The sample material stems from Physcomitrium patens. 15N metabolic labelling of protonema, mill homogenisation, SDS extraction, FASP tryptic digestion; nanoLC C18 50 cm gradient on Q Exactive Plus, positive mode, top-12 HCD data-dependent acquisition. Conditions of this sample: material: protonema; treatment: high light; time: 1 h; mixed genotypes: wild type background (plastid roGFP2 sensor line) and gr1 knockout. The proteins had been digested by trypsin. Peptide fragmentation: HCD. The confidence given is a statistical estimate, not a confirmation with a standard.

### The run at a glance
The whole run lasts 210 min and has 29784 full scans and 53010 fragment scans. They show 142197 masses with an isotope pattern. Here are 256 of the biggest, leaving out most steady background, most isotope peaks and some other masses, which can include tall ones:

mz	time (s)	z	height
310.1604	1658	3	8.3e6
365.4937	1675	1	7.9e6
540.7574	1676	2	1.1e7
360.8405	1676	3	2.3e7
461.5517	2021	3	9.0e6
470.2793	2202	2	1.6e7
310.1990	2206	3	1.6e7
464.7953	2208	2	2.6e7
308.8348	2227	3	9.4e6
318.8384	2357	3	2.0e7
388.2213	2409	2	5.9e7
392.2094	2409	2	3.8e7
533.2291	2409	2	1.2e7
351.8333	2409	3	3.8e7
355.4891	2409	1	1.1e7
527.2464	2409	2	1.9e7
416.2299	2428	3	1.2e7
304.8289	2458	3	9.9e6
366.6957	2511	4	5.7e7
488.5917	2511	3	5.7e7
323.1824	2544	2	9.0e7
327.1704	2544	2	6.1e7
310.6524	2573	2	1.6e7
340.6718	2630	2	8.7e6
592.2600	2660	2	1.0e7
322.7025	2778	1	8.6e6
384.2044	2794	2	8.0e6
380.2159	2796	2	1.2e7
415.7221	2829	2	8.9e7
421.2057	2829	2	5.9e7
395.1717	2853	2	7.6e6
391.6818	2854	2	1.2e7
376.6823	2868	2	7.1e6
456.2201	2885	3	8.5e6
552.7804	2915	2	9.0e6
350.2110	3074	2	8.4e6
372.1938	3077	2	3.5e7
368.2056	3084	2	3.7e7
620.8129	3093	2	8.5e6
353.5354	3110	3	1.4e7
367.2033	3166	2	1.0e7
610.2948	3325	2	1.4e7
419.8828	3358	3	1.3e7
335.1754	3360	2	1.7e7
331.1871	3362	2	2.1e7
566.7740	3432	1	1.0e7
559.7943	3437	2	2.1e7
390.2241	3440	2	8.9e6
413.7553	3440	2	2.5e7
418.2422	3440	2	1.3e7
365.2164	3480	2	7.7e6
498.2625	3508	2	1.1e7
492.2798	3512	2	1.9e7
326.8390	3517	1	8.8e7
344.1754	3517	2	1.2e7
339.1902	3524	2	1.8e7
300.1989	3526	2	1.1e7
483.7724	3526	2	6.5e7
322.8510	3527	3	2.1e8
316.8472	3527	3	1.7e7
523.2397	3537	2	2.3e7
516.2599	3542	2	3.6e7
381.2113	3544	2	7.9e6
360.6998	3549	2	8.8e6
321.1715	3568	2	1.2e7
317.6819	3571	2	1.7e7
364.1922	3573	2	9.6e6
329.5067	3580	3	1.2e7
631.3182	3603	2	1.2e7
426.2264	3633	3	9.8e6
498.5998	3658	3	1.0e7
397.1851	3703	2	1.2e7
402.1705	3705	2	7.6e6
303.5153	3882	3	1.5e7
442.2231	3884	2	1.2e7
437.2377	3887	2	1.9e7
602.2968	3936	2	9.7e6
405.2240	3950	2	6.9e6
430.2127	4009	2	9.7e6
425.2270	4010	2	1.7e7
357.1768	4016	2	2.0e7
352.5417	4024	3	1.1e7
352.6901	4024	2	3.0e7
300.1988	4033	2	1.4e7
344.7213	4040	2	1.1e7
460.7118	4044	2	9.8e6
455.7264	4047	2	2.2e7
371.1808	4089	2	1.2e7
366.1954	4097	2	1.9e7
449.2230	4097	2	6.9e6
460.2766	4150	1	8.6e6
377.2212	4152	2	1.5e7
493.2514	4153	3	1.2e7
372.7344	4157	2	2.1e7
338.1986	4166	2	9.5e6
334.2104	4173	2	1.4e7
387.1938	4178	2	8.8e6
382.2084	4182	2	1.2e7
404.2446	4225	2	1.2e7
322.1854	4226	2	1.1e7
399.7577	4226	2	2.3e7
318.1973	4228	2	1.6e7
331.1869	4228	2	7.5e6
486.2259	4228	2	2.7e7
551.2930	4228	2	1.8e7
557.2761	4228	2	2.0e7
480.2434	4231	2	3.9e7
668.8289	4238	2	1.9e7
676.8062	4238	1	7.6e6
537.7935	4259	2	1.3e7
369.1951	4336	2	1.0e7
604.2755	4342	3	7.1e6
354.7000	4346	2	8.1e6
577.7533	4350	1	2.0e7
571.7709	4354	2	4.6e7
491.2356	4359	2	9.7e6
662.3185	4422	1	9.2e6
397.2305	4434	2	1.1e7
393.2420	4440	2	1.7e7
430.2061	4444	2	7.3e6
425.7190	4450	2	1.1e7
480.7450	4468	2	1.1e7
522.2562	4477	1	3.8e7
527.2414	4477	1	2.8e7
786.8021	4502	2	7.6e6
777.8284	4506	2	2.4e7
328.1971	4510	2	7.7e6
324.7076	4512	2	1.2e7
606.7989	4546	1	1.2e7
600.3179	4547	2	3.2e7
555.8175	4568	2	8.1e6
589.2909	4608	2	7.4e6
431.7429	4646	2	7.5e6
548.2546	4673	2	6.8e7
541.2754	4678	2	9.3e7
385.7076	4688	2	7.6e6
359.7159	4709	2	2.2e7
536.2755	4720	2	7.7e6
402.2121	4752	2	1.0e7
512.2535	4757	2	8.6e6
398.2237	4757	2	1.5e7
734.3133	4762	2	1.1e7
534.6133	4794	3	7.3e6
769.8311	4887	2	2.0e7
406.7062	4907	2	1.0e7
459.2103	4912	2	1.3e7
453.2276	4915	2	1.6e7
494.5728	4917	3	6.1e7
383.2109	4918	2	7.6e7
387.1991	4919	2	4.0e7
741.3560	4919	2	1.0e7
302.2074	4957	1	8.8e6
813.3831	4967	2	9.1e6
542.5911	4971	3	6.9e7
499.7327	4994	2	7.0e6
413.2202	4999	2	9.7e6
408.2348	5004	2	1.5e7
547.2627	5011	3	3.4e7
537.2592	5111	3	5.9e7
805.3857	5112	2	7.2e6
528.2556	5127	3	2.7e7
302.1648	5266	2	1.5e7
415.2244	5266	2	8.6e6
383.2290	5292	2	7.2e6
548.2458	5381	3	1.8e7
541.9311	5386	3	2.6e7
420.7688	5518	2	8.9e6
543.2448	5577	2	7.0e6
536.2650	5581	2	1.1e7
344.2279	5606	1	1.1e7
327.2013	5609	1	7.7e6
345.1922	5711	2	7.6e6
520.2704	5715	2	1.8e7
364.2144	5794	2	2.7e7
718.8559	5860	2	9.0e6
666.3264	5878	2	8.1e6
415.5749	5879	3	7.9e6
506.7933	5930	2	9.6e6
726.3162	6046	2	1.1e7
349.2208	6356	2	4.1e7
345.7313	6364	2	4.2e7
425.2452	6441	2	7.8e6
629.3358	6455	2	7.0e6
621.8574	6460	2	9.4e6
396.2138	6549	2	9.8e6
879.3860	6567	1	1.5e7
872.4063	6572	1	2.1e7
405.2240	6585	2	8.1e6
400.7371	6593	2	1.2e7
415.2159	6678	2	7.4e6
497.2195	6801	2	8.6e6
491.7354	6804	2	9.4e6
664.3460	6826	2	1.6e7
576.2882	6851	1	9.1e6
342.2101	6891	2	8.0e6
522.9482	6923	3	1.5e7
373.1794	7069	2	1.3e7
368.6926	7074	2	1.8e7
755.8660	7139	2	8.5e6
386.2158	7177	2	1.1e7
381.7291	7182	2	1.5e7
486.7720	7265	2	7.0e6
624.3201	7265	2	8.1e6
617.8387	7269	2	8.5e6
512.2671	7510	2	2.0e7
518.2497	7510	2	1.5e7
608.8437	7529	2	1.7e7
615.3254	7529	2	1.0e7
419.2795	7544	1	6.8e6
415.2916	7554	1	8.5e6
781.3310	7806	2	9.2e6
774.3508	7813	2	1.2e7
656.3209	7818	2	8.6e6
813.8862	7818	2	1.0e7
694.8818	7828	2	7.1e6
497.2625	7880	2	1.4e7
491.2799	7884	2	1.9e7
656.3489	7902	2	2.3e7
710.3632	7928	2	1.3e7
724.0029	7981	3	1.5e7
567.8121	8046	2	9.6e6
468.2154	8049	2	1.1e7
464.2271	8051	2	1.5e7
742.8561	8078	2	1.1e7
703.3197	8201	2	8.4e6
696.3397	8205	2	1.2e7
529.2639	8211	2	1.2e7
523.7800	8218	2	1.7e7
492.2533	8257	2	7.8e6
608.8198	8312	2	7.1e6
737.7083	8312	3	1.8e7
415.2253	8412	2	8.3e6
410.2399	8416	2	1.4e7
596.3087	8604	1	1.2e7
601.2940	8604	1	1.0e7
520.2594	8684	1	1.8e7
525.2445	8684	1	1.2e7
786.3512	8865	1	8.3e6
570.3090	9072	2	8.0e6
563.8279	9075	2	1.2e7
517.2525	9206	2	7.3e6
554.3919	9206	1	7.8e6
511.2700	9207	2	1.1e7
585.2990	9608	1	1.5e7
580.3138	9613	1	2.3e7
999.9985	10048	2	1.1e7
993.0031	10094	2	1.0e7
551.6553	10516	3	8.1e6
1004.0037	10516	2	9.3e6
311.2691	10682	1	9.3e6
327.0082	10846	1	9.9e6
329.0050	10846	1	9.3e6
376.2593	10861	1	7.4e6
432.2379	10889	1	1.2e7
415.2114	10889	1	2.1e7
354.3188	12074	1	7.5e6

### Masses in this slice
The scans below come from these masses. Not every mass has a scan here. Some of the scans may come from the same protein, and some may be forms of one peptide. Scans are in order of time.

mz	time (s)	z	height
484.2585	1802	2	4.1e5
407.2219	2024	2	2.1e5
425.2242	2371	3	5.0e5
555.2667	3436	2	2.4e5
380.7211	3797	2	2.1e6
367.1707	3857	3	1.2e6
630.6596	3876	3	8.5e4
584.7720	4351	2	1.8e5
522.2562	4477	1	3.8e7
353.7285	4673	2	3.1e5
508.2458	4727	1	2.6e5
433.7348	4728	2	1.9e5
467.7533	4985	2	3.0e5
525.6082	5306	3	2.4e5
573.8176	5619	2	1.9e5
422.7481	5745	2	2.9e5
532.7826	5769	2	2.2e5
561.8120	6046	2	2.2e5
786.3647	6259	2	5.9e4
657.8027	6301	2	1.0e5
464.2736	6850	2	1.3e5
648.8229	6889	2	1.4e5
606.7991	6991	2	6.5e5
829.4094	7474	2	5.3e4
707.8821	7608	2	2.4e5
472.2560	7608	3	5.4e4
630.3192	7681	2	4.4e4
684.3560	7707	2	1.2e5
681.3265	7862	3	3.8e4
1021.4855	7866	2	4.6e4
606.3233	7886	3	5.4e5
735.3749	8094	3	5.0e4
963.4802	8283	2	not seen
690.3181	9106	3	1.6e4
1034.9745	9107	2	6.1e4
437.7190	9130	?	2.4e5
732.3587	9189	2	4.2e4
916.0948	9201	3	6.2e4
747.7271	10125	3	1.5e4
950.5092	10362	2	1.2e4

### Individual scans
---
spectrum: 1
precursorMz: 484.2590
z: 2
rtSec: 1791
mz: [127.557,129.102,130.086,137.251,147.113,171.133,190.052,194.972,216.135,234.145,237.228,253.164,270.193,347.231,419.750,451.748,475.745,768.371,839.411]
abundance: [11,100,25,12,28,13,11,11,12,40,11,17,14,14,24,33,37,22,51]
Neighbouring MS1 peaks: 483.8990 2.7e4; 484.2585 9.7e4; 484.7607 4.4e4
Fragment annotation: y1 +K at 147.113 | y2 +S at 234.145 | y3 +L at 347.231 | y6 +EEY at 768.371 | y7 +A at 839.411 | y1-H2O at 129.102 | y1-NH3 at 130.086 | y2-H2O at 216.135 | p-NH3++ at 475.745
Candidate peptides:
#1 KAEEYLSK: almost certain, 99%

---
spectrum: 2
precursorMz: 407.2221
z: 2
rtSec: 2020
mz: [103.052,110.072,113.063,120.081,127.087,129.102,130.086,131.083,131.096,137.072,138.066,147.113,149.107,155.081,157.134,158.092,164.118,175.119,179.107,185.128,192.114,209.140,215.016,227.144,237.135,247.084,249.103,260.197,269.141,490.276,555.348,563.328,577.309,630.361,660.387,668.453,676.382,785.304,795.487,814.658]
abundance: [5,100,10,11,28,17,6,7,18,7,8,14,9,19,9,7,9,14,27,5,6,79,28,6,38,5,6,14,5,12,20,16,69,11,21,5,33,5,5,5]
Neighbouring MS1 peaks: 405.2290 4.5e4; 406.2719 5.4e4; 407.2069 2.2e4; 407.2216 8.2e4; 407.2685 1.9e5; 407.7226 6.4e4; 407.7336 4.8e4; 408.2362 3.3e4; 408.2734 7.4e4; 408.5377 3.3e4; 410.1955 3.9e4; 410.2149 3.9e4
Fragment annotation: y1 +R at 175.119 | y4 +PAF at 490.276 | y5 +S at 577.309 | y6 +V at 676.382 | b2 +HV at 237.135 | y1-NH3 at 158.092 | a2 at 209.140 | H immonium at 110.072 | F immonium at 120.081
Candidate peptides:
#1 HVSPAFR: highly likely, 95%

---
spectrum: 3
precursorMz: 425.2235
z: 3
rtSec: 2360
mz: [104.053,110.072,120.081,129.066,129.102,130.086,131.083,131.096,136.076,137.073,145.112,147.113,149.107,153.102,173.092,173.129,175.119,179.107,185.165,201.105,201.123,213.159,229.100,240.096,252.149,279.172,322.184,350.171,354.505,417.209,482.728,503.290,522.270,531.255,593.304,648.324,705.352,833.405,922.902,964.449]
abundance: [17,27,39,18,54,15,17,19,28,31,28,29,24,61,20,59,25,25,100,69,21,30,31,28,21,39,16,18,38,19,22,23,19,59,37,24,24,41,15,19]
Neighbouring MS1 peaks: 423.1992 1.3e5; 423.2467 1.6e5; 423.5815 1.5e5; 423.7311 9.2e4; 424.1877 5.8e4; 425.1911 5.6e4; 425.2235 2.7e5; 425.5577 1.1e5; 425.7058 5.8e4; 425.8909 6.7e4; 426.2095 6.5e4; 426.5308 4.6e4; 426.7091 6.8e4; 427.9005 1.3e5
Fragment annotation: y1 +K at 147.113 | y5 at 503.290 | y5++ at 252.149 | y7 +SD at 705.352 | y9 +GA at 833.405 | y9++ at 417.209 | y10 +M at 964.449 | y10++ at 482.728 | y11++ +P at 531.255 | y11+++ at 354.505 | b2 +VI at 213.159 | y1-H2O at 129.102 | y1-NH3 at 130.086 | a2 at 185.165 | M immonium at 104.053
Candidate peptides:
#1 VIPMGASDGGNKK: almost certain, 99%

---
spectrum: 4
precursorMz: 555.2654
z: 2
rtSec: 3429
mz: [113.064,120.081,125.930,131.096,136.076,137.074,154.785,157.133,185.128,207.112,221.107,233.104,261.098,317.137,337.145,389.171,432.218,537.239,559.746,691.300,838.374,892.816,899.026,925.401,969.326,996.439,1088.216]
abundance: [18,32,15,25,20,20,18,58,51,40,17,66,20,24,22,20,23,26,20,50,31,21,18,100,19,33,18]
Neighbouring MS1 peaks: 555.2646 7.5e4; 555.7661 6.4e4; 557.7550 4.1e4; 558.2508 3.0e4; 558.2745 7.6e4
Fragment annotation: y3 +EQR at 432.218 | y6 +SGD at 691.300 | y7 +F at 838.374 | y8 +S at 925.401 | y9 +A at 996.439 | b2 +IA at 185.128 | y6-H2O++ at 337.145 | a2 at 157.133 | F immonium at 120.081
Candidate peptides:
#1 IASFSGDEQR: almost certain, 99%

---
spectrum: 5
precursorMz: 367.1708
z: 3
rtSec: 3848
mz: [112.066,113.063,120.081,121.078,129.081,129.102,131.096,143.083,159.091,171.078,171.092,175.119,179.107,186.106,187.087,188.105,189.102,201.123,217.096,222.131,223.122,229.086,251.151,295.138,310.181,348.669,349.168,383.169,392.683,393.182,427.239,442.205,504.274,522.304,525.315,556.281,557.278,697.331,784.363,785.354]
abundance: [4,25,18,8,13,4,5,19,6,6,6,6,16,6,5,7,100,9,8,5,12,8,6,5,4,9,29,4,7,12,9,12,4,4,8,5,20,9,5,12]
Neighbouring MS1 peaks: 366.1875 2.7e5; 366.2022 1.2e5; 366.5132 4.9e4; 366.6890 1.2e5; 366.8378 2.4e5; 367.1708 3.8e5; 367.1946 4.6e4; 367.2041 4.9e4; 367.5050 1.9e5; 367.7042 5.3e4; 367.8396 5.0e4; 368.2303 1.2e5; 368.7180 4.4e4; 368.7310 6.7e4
Fragment annotation: none
Candidate peptides: unknown

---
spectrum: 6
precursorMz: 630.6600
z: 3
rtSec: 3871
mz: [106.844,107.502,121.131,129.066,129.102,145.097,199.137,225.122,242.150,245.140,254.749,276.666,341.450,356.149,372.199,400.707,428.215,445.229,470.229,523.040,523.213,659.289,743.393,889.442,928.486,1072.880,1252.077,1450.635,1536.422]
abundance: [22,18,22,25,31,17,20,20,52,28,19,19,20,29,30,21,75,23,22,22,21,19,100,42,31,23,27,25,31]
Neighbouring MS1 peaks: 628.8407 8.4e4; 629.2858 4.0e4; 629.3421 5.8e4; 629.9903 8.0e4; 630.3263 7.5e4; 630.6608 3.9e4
Fragment annotation: y6 at 743.393 | y6++ at 372.199 | b9 at 889.442 | b9++ at 445.229 | y1-H2O at 129.102 | b8-H2O++ at 400.707
Candidate peptides:
#1 LNHGPPTTAAGQPEEIQK at M+2: about even, 60%

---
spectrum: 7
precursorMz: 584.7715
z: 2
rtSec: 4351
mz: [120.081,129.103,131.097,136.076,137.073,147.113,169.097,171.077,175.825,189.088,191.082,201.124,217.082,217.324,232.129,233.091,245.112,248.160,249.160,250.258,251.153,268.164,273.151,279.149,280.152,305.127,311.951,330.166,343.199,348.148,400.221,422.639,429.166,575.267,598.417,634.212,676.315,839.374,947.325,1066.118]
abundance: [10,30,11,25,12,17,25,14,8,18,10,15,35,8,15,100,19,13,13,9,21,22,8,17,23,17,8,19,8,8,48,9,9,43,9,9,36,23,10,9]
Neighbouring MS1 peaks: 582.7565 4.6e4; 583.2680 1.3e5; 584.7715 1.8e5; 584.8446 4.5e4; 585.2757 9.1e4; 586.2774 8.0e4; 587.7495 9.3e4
Fragment annotation: y1 +K at 147.113 | y2 +T at 248.160 | y5 +PDD at 575.267 | y6 +T at 676.315 | y7 +Y at 839.374 | b2 +TD at 217.082 | b3 +L at 330.166 | y1-H2O at 129.103 | a2 at 189.088 | Y immonium at 136.076
Candidate peptides:
#1 TDLYTPDDTK: almost certain, 99%

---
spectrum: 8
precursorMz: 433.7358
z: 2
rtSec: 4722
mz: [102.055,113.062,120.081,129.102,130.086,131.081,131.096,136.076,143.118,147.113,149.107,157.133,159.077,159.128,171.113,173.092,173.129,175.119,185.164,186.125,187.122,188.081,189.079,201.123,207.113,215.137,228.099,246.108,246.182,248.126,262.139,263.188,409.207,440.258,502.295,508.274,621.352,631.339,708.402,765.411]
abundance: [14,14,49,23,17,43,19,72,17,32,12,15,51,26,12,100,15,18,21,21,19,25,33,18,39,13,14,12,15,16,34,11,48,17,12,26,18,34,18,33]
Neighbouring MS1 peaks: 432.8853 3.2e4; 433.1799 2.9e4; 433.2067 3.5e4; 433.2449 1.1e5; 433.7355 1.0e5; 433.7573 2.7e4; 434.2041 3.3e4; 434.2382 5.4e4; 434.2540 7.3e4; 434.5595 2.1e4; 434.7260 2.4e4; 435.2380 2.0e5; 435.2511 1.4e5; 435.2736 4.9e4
Fragment annotation: y1 +K at 147.113 | y2 +D at 262.139 | y3 +F at 409.207 | y4 +V at 508.274 | y5 +L at 621.352 | y6 +S at 708.402 | y7 +G at 765.411 | b2 +TG at 159.077 | b3 +S at 246.108 | y1-H2O at 129.102 | y1-NH3 at 130.086 | b3-H2O at 228.099 | a2 at 131.081 | F immonium at 120.081
Candidate peptides:
#1 TGSLVFDK: almost certain, 99%

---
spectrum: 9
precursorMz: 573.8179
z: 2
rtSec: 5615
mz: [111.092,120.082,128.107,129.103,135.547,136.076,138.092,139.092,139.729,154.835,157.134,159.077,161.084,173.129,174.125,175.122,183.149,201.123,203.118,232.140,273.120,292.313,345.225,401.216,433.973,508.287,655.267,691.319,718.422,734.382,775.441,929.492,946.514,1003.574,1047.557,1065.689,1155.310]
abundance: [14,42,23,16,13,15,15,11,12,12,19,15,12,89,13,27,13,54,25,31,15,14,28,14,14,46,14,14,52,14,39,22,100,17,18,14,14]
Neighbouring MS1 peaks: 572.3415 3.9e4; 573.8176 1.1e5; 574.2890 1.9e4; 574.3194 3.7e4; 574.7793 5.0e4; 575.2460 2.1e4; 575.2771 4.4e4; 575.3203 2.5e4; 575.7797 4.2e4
Fragment annotation: y1 +R at 175.122 | y2 +G at 232.140 | y3 +L at 345.225 | y4 +Y at 508.287 | y6 +PI at 718.422 | y7 +G at 775.441 | y9 +GN at 946.514 | y10 +T at 1047.557 | b2 +VT at 201.123 | y9-NH3 at 929.492 | a2 at 173.129 | TG internal at 159.077 | TGN internal at 273.120 | Y immonium at 136.076
Candidate peptides:
#1 VTGNGPIYLGR: more likely than not, 65%
#2 VTGNGPIYIGR: less likely, 35%
The I/L forms fit the peaks equally well.

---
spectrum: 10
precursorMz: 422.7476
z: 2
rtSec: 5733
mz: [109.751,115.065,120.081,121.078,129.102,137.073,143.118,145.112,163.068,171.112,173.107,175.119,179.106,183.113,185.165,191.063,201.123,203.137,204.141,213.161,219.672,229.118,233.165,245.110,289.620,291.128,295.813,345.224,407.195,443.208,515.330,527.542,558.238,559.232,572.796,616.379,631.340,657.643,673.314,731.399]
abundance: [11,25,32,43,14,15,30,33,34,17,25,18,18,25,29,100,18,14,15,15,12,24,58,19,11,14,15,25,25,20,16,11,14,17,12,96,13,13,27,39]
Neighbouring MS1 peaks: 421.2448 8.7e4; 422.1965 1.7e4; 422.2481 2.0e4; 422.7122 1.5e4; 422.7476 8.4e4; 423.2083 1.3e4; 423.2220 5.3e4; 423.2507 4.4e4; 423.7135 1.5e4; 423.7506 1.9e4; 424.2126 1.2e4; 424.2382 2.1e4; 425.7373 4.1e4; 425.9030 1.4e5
Fragment annotation: y1 +R at 175.119 | y3 +GL at 345.224 | y5 +GL at 515.330 | y6 +T at 616.379 | y7 +D at 731.399 | b2 +LD at 229.118 | a2 at 201.123
Candidate peptides:
#1 LDTGLGLR: highly likely, 85%

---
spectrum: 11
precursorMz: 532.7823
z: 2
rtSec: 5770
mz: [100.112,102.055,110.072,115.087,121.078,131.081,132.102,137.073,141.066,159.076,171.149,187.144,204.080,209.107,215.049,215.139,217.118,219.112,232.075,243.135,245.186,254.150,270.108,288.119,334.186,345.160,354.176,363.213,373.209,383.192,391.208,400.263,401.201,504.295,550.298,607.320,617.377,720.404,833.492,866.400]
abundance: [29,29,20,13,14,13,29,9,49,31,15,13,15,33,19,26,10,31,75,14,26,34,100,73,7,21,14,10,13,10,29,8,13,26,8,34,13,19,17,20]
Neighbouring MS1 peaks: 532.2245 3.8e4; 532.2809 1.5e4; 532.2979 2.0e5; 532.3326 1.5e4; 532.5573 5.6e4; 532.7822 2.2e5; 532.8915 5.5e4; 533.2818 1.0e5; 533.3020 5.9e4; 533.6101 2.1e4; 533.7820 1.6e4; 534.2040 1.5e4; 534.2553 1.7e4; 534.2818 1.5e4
Fragment annotation: y2 +PT at 217.118 | y3 +H at 354.176 | y5 +PV at 550.298 | y6 +G at 607.320 | y7 +I at 720.404 | y8 +L at 833.492 | b2 +AC[Carbamidomethyl] at 232.075 | b3 +L at 345.160 | y1-H2O at 102.055 | a2 at 204.080 | GPV internal at 254.150 | PVH internal at 334.186 | GPVH internal at 391.208 | H immonium at 110.072
Candidate peptides:
#1 AC[Carbamidomethyl]LIGPVHPT: almost certain, 99%

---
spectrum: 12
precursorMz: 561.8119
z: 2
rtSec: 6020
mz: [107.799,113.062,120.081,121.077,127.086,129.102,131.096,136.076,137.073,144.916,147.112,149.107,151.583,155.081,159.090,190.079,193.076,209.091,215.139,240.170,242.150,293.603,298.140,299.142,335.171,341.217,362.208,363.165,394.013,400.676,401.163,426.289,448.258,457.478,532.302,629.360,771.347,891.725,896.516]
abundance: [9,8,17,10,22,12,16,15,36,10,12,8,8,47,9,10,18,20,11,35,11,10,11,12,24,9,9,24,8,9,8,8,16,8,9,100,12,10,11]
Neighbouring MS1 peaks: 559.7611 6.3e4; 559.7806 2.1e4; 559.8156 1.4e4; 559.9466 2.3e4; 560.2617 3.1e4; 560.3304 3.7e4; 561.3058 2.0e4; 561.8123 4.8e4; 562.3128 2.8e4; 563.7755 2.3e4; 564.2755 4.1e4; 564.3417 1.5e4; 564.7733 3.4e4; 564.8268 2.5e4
Fragment annotation: y1 +K at 147.112 | y3 +NT at 362.208 | y5 +GI at 532.302 | y6 +P at 629.360 | y9 +GPL at 896.516 | y1-H2O at 129.102 | b2-H2O at 209.091 | b4-H2O at 363.165
Candidate peptides:
#1 EPGPLPGINTK: more likely than not, 65%
#2 EPGPLPGLNTK: less likely, 35%
The I/L forms fit the peaks equally well.

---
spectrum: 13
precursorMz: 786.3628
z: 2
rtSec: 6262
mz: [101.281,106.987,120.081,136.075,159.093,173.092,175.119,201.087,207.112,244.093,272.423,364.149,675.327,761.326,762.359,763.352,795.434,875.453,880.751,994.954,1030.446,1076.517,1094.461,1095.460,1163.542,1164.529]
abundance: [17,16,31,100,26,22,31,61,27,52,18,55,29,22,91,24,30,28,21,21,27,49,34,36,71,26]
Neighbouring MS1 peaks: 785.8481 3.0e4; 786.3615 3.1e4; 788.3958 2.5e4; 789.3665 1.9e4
Fragment annotation: y1 +R at 175.119 | y5 at 675.327 | y6 +S at 762.359 | y7 +I at 875.453 | y9 +NS at 1076.517 | y10 +S at 1163.542 | b3-H2O at 244.093 | F immonium at 120.081
Candidate peptides:
#1 SSSFSNSISEEEIR: highly likely, 90%

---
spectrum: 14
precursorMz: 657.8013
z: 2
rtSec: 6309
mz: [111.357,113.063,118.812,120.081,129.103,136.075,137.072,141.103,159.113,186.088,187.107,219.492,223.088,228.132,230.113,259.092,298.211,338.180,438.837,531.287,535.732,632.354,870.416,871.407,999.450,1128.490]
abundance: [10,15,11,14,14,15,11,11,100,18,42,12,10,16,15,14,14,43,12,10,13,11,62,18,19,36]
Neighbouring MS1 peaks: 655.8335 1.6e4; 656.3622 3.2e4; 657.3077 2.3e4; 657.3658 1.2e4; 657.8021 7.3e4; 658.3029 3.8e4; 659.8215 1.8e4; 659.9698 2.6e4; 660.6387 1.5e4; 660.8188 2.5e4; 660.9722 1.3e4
Fragment annotation: y2 +YR at 338.180 | y8 at 870.416 | y9 +E at 999.450 | y10 +E at 1128.490 | b2 +SV at 187.107 | a2 at 159.113 | EE internal at 259.092 | F immonium at 120.081 | Y immonium at 136.075
Candidate peptides:
#1 SVEEGGVGFDYR: highly likely, 85%

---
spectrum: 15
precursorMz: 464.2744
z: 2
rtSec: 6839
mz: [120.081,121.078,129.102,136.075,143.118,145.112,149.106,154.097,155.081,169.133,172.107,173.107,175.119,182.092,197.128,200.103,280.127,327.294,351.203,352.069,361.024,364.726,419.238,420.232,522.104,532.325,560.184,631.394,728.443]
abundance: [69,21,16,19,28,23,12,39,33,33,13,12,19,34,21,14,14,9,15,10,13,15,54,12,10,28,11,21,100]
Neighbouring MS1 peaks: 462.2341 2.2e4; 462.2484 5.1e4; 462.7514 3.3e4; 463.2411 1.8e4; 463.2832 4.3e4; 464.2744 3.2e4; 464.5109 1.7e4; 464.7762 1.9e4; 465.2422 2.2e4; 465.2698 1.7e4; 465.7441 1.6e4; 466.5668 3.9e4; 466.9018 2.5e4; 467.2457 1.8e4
Fragment annotation: y1 +R at 175.119 | y3 +PF at 419.238 | y4 +L at 532.325 | y5 +V at 631.394 | y6 +P at 728.443 | y6++ at 364.726 | b2 +QA at 200.103 | b2-H2O at 182.092 | b3-NH3 at 280.127 | a2 at 172.107 | PV-CO internal at 169.133 | PV internal at 197.128 | F immonium at 120.081
Candidate peptides:
#1 QAPVLPFR: almost certain, 99%

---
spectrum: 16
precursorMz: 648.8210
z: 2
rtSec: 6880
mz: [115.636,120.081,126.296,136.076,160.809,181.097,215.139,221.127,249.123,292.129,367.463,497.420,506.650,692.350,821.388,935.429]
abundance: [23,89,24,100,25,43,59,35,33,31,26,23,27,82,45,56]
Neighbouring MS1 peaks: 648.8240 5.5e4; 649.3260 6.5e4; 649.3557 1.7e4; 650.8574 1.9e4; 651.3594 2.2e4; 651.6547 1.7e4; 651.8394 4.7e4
Fragment annotation: y7 at 692.350 | y8 +E at 821.388 | y9 +N at 935.429 | b2 +FT at 249.123 | a2 at 221.127 | TL internal at 215.139 | F immonium at 120.081
Candidate peptides:
#1 FTLNEGNAGAFR: highly likely, 90%

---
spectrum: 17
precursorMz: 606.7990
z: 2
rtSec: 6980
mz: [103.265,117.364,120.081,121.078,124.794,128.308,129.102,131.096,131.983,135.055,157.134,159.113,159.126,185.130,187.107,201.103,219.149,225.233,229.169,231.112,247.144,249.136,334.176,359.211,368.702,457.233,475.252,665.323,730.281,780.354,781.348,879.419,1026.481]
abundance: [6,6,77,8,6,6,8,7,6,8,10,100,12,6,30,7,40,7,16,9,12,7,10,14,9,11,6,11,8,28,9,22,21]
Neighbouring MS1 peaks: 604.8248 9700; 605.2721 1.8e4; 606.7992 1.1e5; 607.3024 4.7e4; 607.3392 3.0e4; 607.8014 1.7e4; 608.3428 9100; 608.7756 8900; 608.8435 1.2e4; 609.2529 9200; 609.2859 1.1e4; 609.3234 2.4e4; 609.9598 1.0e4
Fragment annotation: y6 at 665.323 | y7 +D at 780.354 | y8 +V at 879.419 | y9 +F at 1026.481 | b2 +SV at 187.107 | b3 +F at 334.176 | y1-H2O at 129.102 | a2 at 159.113 | VF-CO internal at 219.149 | VF internal at 247.144 | F immonium at 120.081
Candidate peptides:
#1 SVFVDNADFAK: highly likely, 90%

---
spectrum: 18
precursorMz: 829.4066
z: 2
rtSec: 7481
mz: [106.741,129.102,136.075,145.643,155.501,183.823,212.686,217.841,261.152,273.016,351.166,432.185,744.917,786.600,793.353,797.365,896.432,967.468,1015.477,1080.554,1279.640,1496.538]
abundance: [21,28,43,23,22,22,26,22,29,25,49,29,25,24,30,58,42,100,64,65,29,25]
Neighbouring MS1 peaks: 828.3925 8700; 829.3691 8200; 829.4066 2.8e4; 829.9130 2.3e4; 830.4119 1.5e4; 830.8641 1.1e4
Fragment annotation: y7 at 797.365 | y8 +V at 896.432 | y9 +A at 967.468 | y10 +I at 1080.554 | y12 +AQ at 1279.640 | y1-H2O at 129.102 | b5-H2O at 432.185 | Y immonium at 136.075
Candidate peptides:
#1 GTGYAQIAVGTDDVYK: highly likely, 90%

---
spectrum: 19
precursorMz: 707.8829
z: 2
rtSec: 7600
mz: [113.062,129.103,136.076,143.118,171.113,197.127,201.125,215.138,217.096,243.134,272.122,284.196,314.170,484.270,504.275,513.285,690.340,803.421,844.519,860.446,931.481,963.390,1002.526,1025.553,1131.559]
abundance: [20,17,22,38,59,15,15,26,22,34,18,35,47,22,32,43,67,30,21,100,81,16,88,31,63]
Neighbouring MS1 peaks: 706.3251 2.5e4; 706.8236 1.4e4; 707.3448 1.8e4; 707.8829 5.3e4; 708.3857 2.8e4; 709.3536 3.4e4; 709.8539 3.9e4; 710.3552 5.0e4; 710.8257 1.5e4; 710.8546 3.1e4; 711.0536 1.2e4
Fragment annotation: y4 at 504.275 | y6 +AD at 690.340 | y7 +L at 803.421 | y8 +G at 860.446 | y9 +A at 931.481 | y10 +A at 1002.526 | y11 +E at 1131.559 | b2 +AV at 171.113 | b3 +I at 284.196 | b5 +EA at 484.270 | a2 at 143.118 | IE-CO internal at 215.138 | IE internal at 243.134 | EAA internal at 272.122 | IEA internal at 314.170
Candidate peptides:
#1 AVIEAAGLADTVER: almost certain, 99%

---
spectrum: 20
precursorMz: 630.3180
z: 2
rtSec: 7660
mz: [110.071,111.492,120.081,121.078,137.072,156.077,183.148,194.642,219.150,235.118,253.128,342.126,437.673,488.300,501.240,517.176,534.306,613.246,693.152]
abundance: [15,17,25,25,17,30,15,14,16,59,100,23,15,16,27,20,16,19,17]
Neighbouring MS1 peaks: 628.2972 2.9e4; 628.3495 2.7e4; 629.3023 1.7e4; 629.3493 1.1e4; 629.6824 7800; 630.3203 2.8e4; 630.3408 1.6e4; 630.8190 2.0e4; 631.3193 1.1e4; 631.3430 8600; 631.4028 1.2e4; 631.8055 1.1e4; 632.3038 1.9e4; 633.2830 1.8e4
Fragment annotation: y1 +H at 156.077 | y2 +P at 253.128 | y5 +PAI at 534.306 | y2-H2O at 235.118 | a2 at 183.148 | PDEDGV internal at 613.246 | H immonium at 110.071
Candidate peptides:
#1 LPDEDGVPAIPH: more likely than not, 80%

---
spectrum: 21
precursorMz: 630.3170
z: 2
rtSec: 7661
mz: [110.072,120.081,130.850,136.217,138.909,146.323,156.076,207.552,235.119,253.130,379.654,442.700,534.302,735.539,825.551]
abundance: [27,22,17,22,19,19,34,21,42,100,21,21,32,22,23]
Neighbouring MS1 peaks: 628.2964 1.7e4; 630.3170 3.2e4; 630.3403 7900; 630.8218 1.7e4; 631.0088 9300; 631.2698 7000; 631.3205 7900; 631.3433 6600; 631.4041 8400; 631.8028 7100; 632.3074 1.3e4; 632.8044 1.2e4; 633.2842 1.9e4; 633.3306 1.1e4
Fragment annotation: y1 +H at 156.076 | y2 +P at 253.130 | y5 +PAI at 534.302 | y2-H2O at 235.119 | H immonium at 110.072
Candidate peptides:
#1 LPDEDGVPAIPH: highly likely, 85%

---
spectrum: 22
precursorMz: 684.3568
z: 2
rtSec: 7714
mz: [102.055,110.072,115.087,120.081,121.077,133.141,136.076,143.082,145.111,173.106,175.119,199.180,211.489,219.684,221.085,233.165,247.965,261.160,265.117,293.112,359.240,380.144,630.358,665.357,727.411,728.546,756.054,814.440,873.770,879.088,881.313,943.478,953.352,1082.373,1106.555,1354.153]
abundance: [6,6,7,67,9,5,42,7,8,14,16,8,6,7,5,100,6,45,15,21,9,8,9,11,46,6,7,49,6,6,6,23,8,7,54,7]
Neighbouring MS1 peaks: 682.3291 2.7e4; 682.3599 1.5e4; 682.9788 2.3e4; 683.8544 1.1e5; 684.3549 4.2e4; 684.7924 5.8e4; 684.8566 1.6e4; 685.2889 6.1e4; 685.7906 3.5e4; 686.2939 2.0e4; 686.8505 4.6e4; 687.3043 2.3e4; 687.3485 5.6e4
Fragment annotation: y1 +R at 175.119 | y3 +IA at 359.240 | y6 +AAE at 630.358 | y7 +P at 727.411 | y8 +S at 814.440 | y9 +E at 943.478 | y10 +Y at 1106.555 | b2 +FI at 261.160 | a2 at 233.165 | AA-CO internal at 115.087 | AA internal at 143.082 | YE-CO internal at 265.117 | YE internal at 293.112 | YES internal at 380.144 | E immonium at 102.055 | F immonium at 120.081 | Y immonium at 136.076
Candidate peptides:
#1 FIYESPAAEIAR at M+1: almost certain, 99%

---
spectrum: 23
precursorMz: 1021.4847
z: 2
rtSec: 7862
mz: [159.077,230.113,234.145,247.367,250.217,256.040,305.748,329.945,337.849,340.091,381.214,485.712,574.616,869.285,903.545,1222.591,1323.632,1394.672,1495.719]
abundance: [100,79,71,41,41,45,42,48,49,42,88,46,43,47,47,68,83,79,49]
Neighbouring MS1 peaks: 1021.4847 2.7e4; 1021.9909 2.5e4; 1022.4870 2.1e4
Fragment annotation: y2 +SK at 234.145 | y3 +F at 381.214 | y10 at 1222.591 | y11 +T at 1323.632 | y12 +A at 1394.672 | y13 +T at 1495.719 | b2 +SA at 159.077 | b3 +A at 230.113
Candidate peptides:
#1 SAASTETATNEENILEFSK: highly likely, 90%

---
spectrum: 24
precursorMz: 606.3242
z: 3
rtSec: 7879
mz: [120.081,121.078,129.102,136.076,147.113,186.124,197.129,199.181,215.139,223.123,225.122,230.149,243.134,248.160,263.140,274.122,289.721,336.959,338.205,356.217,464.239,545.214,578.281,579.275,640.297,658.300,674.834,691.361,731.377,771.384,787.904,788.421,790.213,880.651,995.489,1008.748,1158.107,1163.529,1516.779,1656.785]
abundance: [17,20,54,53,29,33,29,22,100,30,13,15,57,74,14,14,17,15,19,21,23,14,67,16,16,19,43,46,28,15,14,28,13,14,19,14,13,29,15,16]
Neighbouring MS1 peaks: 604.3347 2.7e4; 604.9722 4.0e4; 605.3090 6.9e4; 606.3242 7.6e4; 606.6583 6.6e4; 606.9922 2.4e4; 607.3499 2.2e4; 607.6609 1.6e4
Fragment annotation: y1 +K at 147.113 | y2 +T at 248.160 | y4 +TD at 464.239 | y5 +N at 578.281 | y6 +L at 691.361 | y10 at 1163.529 | y12++ +GK at 674.834 | y13++ +I at 731.377 | b2 +EL at 243.134 | b3 +L at 356.217 | y1-H2O at 129.102 | y2-H2O at 230.149 | b2-H2O at 225.122 | b3-H2O at 338.205 | a2 at 215.139 | GK internal at 186.124
Candidate peptides:
#1 ELLIGKDDELLNTDTK: almost certain, 99%

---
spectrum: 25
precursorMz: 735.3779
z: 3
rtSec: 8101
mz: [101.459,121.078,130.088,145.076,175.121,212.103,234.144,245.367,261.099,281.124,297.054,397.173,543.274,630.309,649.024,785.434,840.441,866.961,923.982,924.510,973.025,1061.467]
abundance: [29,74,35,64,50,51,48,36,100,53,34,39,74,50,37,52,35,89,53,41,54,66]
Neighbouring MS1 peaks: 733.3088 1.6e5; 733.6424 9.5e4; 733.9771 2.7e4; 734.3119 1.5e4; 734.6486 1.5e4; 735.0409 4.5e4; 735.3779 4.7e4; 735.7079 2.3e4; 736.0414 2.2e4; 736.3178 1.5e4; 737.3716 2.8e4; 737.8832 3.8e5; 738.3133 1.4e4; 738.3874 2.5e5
Fragment annotation: y2 +SK at 234.144 | y5 +PPD at 543.274 | y6 +S at 630.309 | y8 +PI at 840.441 | y14++ at 785.434 | y15++ +Y at 866.961 | y16++ +N at 923.982 | y1-NH3 at 130.088 | SPPD internal at 397.173
Candidate peptides:
#1 DGSPNYVIRPYTPISPPDSK at M+1: highly likely, 90%

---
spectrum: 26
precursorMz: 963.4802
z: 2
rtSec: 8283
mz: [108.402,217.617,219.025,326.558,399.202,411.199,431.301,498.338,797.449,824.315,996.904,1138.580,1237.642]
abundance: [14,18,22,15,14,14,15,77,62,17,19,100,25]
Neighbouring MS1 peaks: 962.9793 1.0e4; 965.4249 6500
Fragment annotation: y4 at 498.338 | y7 +PSD at 797.449 | y10 +PED at 1138.580 | y11 +V at 1237.642
Candidate peptides:
#1 GQTQAMAVPEDPSDPLLR at M+1: about even, 60%

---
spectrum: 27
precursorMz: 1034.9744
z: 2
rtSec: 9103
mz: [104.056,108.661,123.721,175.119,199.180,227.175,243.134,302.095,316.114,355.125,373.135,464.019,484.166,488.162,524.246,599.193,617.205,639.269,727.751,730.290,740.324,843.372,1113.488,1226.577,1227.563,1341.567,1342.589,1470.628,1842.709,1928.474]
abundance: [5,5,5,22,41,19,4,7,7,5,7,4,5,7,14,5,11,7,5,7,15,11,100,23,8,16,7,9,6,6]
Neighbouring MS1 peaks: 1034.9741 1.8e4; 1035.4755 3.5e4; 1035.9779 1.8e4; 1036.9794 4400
Fragment annotation: y1 +R at 175.119 | y4 +YAD at 524.246 | y5 +D at 639.269 | y6 +T at 740.324 | y9 +PFE at 1113.488 | y10 +L at 1226.577 | y12 +ED at 1470.628 | b2 +II at 227.175 | b8 at 843.372 | a2 at 199.180 | IE internal at 243.134 | DAE internal at 316.114 | EGDA internal at 373.135
Candidate peptides:
#1 IIEGDAEDLPFETDYADR: highly likely, 90%

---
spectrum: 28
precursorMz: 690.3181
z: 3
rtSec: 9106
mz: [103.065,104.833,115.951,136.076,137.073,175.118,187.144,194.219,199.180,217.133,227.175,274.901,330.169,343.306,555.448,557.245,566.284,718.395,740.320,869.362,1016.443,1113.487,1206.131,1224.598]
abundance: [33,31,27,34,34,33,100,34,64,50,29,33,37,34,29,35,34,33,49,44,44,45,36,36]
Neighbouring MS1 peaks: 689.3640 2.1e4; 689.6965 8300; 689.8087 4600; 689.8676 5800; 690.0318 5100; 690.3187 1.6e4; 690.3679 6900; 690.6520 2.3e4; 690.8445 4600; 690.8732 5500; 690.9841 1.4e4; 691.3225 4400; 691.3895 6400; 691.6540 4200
Same neutral mass as scan 27, in a different charge state and at about the same time. Shared peaks include scan 27's b2, y1, y6 and y9.
Fragment annotation: y1 +R at 175.118 | y6 at 740.320 | y7 +E at 869.362 | y9 +PF at 1113.487 | y9++ at 557.245 | b2 +II at 227.175 | a2 at 199.180 | Y immonium at 136.076
Candidate peptides:
#1 IIEGDAEDLPFETDYADR: highly likely, 90%

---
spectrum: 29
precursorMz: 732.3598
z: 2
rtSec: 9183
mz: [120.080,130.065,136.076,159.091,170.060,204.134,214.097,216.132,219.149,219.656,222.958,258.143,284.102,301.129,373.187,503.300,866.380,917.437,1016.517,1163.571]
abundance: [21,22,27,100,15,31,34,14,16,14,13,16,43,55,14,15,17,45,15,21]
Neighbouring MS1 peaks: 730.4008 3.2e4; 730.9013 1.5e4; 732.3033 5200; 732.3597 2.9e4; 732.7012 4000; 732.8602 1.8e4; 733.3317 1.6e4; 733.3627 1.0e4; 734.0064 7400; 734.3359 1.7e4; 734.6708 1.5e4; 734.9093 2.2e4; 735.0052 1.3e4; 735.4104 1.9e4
Fragment annotation: y2 +GK at 204.134 | y4 +WI at 503.300 | y8 at 917.437 | y9 +V at 1016.517 | y10 +F at 1163.571 | b2 +WN at 301.129 | b2-NH3 at 284.102 | F immonium at 120.080 | W immonium at 159.091
Candidate peptides:
#1 WNFVDGNQWIGK: highly likely, 90%

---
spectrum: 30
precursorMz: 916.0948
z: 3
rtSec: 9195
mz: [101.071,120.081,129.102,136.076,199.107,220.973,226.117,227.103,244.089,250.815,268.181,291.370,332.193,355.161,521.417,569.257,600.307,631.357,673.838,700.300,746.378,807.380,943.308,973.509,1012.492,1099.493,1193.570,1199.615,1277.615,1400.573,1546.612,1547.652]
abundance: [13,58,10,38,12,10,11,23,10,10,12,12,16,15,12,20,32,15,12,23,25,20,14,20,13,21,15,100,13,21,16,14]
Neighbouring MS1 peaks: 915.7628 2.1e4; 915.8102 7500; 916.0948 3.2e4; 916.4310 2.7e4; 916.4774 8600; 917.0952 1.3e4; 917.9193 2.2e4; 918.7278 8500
Fragment annotation: y3 +GQK at 332.193 | y5 +WI at 631.357 | y6 +D at 746.378 | y8 +QV at 973.509 | y10 +PE at 1199.615 | y10++ at 600.307 | y11++ +F at 673.838 | b7 at 807.380 | b9 +YE at 1099.493 | b12++ +ENG at 700.300 | y1-H2O at 129.102 | PE-CO internal at 199.107 | PE internal at 227.103 | PEQ internal at 355.161 | PEQVD internal at 569.257 | Q immonium at 101.071 | F immonium at 120.081 | Y immonium at 136.076
Candidate peptides:
#1 GGRPEFYYEENGFPEQVDWIGQK at M+1: about even, 55%
#2 GGRPEFYYEEN[Deamidated]GFPEQVDWIGQK: less likely, 30%
Either deamidation, or the instrument picked a heavier isotope.

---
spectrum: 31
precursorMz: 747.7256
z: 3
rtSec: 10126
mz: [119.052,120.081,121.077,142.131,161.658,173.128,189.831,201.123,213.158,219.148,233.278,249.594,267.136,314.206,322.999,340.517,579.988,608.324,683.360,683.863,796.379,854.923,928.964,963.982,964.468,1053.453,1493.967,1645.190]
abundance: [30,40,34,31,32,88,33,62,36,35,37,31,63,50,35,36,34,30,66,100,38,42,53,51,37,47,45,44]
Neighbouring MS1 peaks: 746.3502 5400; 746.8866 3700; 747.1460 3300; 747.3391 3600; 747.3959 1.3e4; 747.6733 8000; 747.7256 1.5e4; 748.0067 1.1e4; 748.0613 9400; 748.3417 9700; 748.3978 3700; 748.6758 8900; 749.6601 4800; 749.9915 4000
Fragment annotation: y11++ at 683.360 | y14++ +VED at 854.923 | y16++ +AF at 963.982 | b2 +SI at 201.123 | b3 +I at 314.206 | a2 at 173.128 | F immonium at 120.081 | y11++ 13C at 683.863
Candidate peptides:
#1 SIIAFVEDPDGYKFELIQR at M+1: about even, 60%

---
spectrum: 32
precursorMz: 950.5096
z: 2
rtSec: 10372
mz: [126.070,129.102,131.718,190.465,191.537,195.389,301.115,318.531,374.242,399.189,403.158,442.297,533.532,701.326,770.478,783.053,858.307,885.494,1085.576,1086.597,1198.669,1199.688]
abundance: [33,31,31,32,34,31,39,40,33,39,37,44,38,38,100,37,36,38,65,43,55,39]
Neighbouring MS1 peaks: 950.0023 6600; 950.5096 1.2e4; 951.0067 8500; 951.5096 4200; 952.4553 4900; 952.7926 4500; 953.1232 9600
Fragment annotation: y3 +NLK at 374.242 | y7 at 770.478 | y8 +D at 885.494 | y10 +EA at 1085.576 | y11 +L at 1198.669 | b6 at 701.326 | y1-H2O at 129.102 | DPSV internal at 399.189
Candidate peptides:
#1 ANLC[Carbamidomethyl]ELLEADPSVINLK at M+1: highly likely, 90%

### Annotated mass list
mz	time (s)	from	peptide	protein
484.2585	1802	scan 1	KAEEYLSK	NAD(P)-binding domain-containing protein (A9TK47)
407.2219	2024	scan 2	HVSPAFR	Small ribosomal subunit protein uS17 N-terminal domain-containing protein (A9RQ30)
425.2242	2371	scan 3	VIPMGASDGGNKK	Small ribosomal subunit protein uS17 N-terminal domain-containing protein (A9RQ30)
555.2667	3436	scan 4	IASFSGDEQR	Phytanoyl-CoA dioxygenase (A9SWG7)
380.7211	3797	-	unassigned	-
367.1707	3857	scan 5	unassigned	-
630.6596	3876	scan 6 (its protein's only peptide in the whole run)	LNHGPPTTAAGQPEEIQK at M+2 (uncertain)	PFP-BETA, if the peptide is right (rests on one peptide)
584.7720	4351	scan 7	TDLYTPDDTK	Beta-fructofuranosidase (A0A2K1KFF0)
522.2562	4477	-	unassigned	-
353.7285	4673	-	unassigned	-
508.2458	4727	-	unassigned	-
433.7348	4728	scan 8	TGSLVFDK	NAD(P)-binding domain-containing protein (A9TK47)
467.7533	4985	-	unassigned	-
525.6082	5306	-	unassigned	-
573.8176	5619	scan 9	VTGNGPIYLGR (I or L uncertain)	Pectinesterase (A0A2K1IDC6)
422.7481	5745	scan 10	LDTGLGLR	Beta-fructofuranosidase (A0A2K1KFF0)
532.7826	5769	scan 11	AC[Carbamidomethyl]LIGPVHPT	MPBQ/MBSQ family SAM-binding methyltransferase profile domain-containing protein (A0A2K1KNK6)
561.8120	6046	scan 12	EPGPLPGINTK (I or L uncertain)	Lactoylglutathione lyase (A0A2K1KI99)
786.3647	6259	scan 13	SSSFSNSISEEEIR	Phytanoyl-CoA dioxygenase (A9SWG7)
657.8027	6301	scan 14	SVEEGGVGFDYR	1,4-alpha-glucan branching enzyme (A0A2K1J8F9)
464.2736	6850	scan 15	QAPVLPFR	2-C-methyl-D-erythritol 2,4-cyclodiphosphate synthase (A0A2K1KV37)
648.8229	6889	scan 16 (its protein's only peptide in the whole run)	FTLNEGNAGAFR	DUF7748 domain-containing protein (A0A2K1IFL9) (rests on one peptide)
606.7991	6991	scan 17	SVFVDNADFAK	Lactoylglutathione lyase (A0A2K1KI99)
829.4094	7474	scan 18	GTGYAQIAVGTDDVYK	Lactoylglutathione lyase (A0A2K1KI99)
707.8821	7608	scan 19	AVIEAAGLADTVER	FAS1 domain-containing protein (A0A2K1IWT1)
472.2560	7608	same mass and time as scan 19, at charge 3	AVIEAAGLADTVER	FAS1 domain-containing protein (A0A2K1IWT1)
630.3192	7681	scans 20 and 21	LPDEDGVPAIPH	1,4-alpha-glucan branching enzyme (A0A2K1J8F9)
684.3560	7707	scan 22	FIYESPAAEIAR at M+1	Phytanoyl-CoA dioxygenase (A9SWG7)
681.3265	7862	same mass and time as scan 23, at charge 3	SAASTETATNEENILEFSK	Lactoylglutathione lyase (A0A2K1KI99)
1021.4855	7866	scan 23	SAASTETATNEENILEFSK	Lactoylglutathione lyase (A0A2K1KI99)
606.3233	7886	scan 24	ELLIGKDDELLNTDTK	NAD(P)-binding domain-containing protein (A9TK47)
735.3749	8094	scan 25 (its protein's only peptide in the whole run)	DGSPNYVIRPYTPISPPDSK at M+1	cytochrome-b5 reductase (A0A2K1KNZ2) (rests on one peptide)
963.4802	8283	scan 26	GQTQAMAVPEDPSDPLLR at M+1 (uncertain)	Beta-fructofuranosidase (A0A2K1KFF0), if the peptide is right
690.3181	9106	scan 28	IIEGDAEDLPFETDYADR	MPBQ/MBSQ family SAM-binding methyltransferase profile domain-containing protein (A0A2K1KNK6)
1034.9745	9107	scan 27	IIEGDAEDLPFETDYADR	MPBQ/MBSQ family SAM-binding methyltransferase profile domain-containing protein (A0A2K1KNK6)
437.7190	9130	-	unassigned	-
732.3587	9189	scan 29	WNFVDGNQWIGK	Pectinesterase (A0A2K1IDC6)
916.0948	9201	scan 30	GGRPEFYYEENGFPEQVDWIGQK at M+1 (uncertain)	NAD(P)-binding domain-containing protein (A9TK47)
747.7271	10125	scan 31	SIIAFVEDPDGYKFELIQR at M+1 (uncertain)	Lactoylglutathione lyase (A0A2K1KI99), if the peptide is right
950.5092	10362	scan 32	ANLC[Carbamidomethyl]ELLEADPSVINLK at M+1	2-C-methyl-D-erythritol 2,4-cyclodiphosphate synthase (A0A2K1KV37)

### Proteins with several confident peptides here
- Scans 1, 8, 24 and 30: 4 peptides of NAD(P)-binding domain-containing protein (LOC112292471, A9TK47). These scans cover residues 20-27, 94-116, 159-166 and 188-203 of its 255 residues.
- Scans 2 and 3: 2 peptides of Small ribosomal subunit protein uS17 N-terminal domain-containing protein (LOC112278056, A9RQ30). These scans cover residues 111-117 and 143-155 of its 160 residues.
- Scans 4, 13 and 22: 3 peptides of Phytanoyl-CoA dioxygenase (LOC112290019, A9SWG7). These scans cover residues 30-43, 108-119 and 192-201 of its 311 residues.
- Scans 7 and 10: 2 peptides of Beta-fructofuranosidase (LOC112283601, A0A2K1KFF0). These scans cover residues 311-328 of its 608 residues. Scan 26 may belong here too.
- Scans 9 and 29: 2 peptides of Pectinesterase (LOC112277451, A0A2K1IDC6). These scans cover residues 282-292 and 363-374 of its 375 residues.
- Scans 11, 27 and 28: 2 peptides of MPBQ/MBSQ family SAM-binding methyltransferase profile domain-containing protein (LOC112281506, A0A2K1KNK6). These scans cover residues 192-209 and 239-248 of its 368 residues.
- Scans 12, 17, 18 and 23: 4 peptides of Lactoylglutathione lyase (LOC112282214, A0A2K1KI99). These scans cover residues 69-87, 290-305, 320-330 and 342-352 of its 355 residues. Scan 31 may belong here too.
- Scans 14 and 21: 2 peptides of 1,4-alpha-glucan branching enzyme (LOC112293521, A0A2K1J8F9). These scans cover residues 204-215 and 507-518 of its 792 residues. Scan 20 may belong here too.
- Scans 15 and 32: 2 peptides of 2-C-methyl-D-erythritol 2,4-cyclodiphosphate synthase (LOC112280433, A0A2K1KV37). These scans cover residues 89-96 and 208-224 of its 251 residues.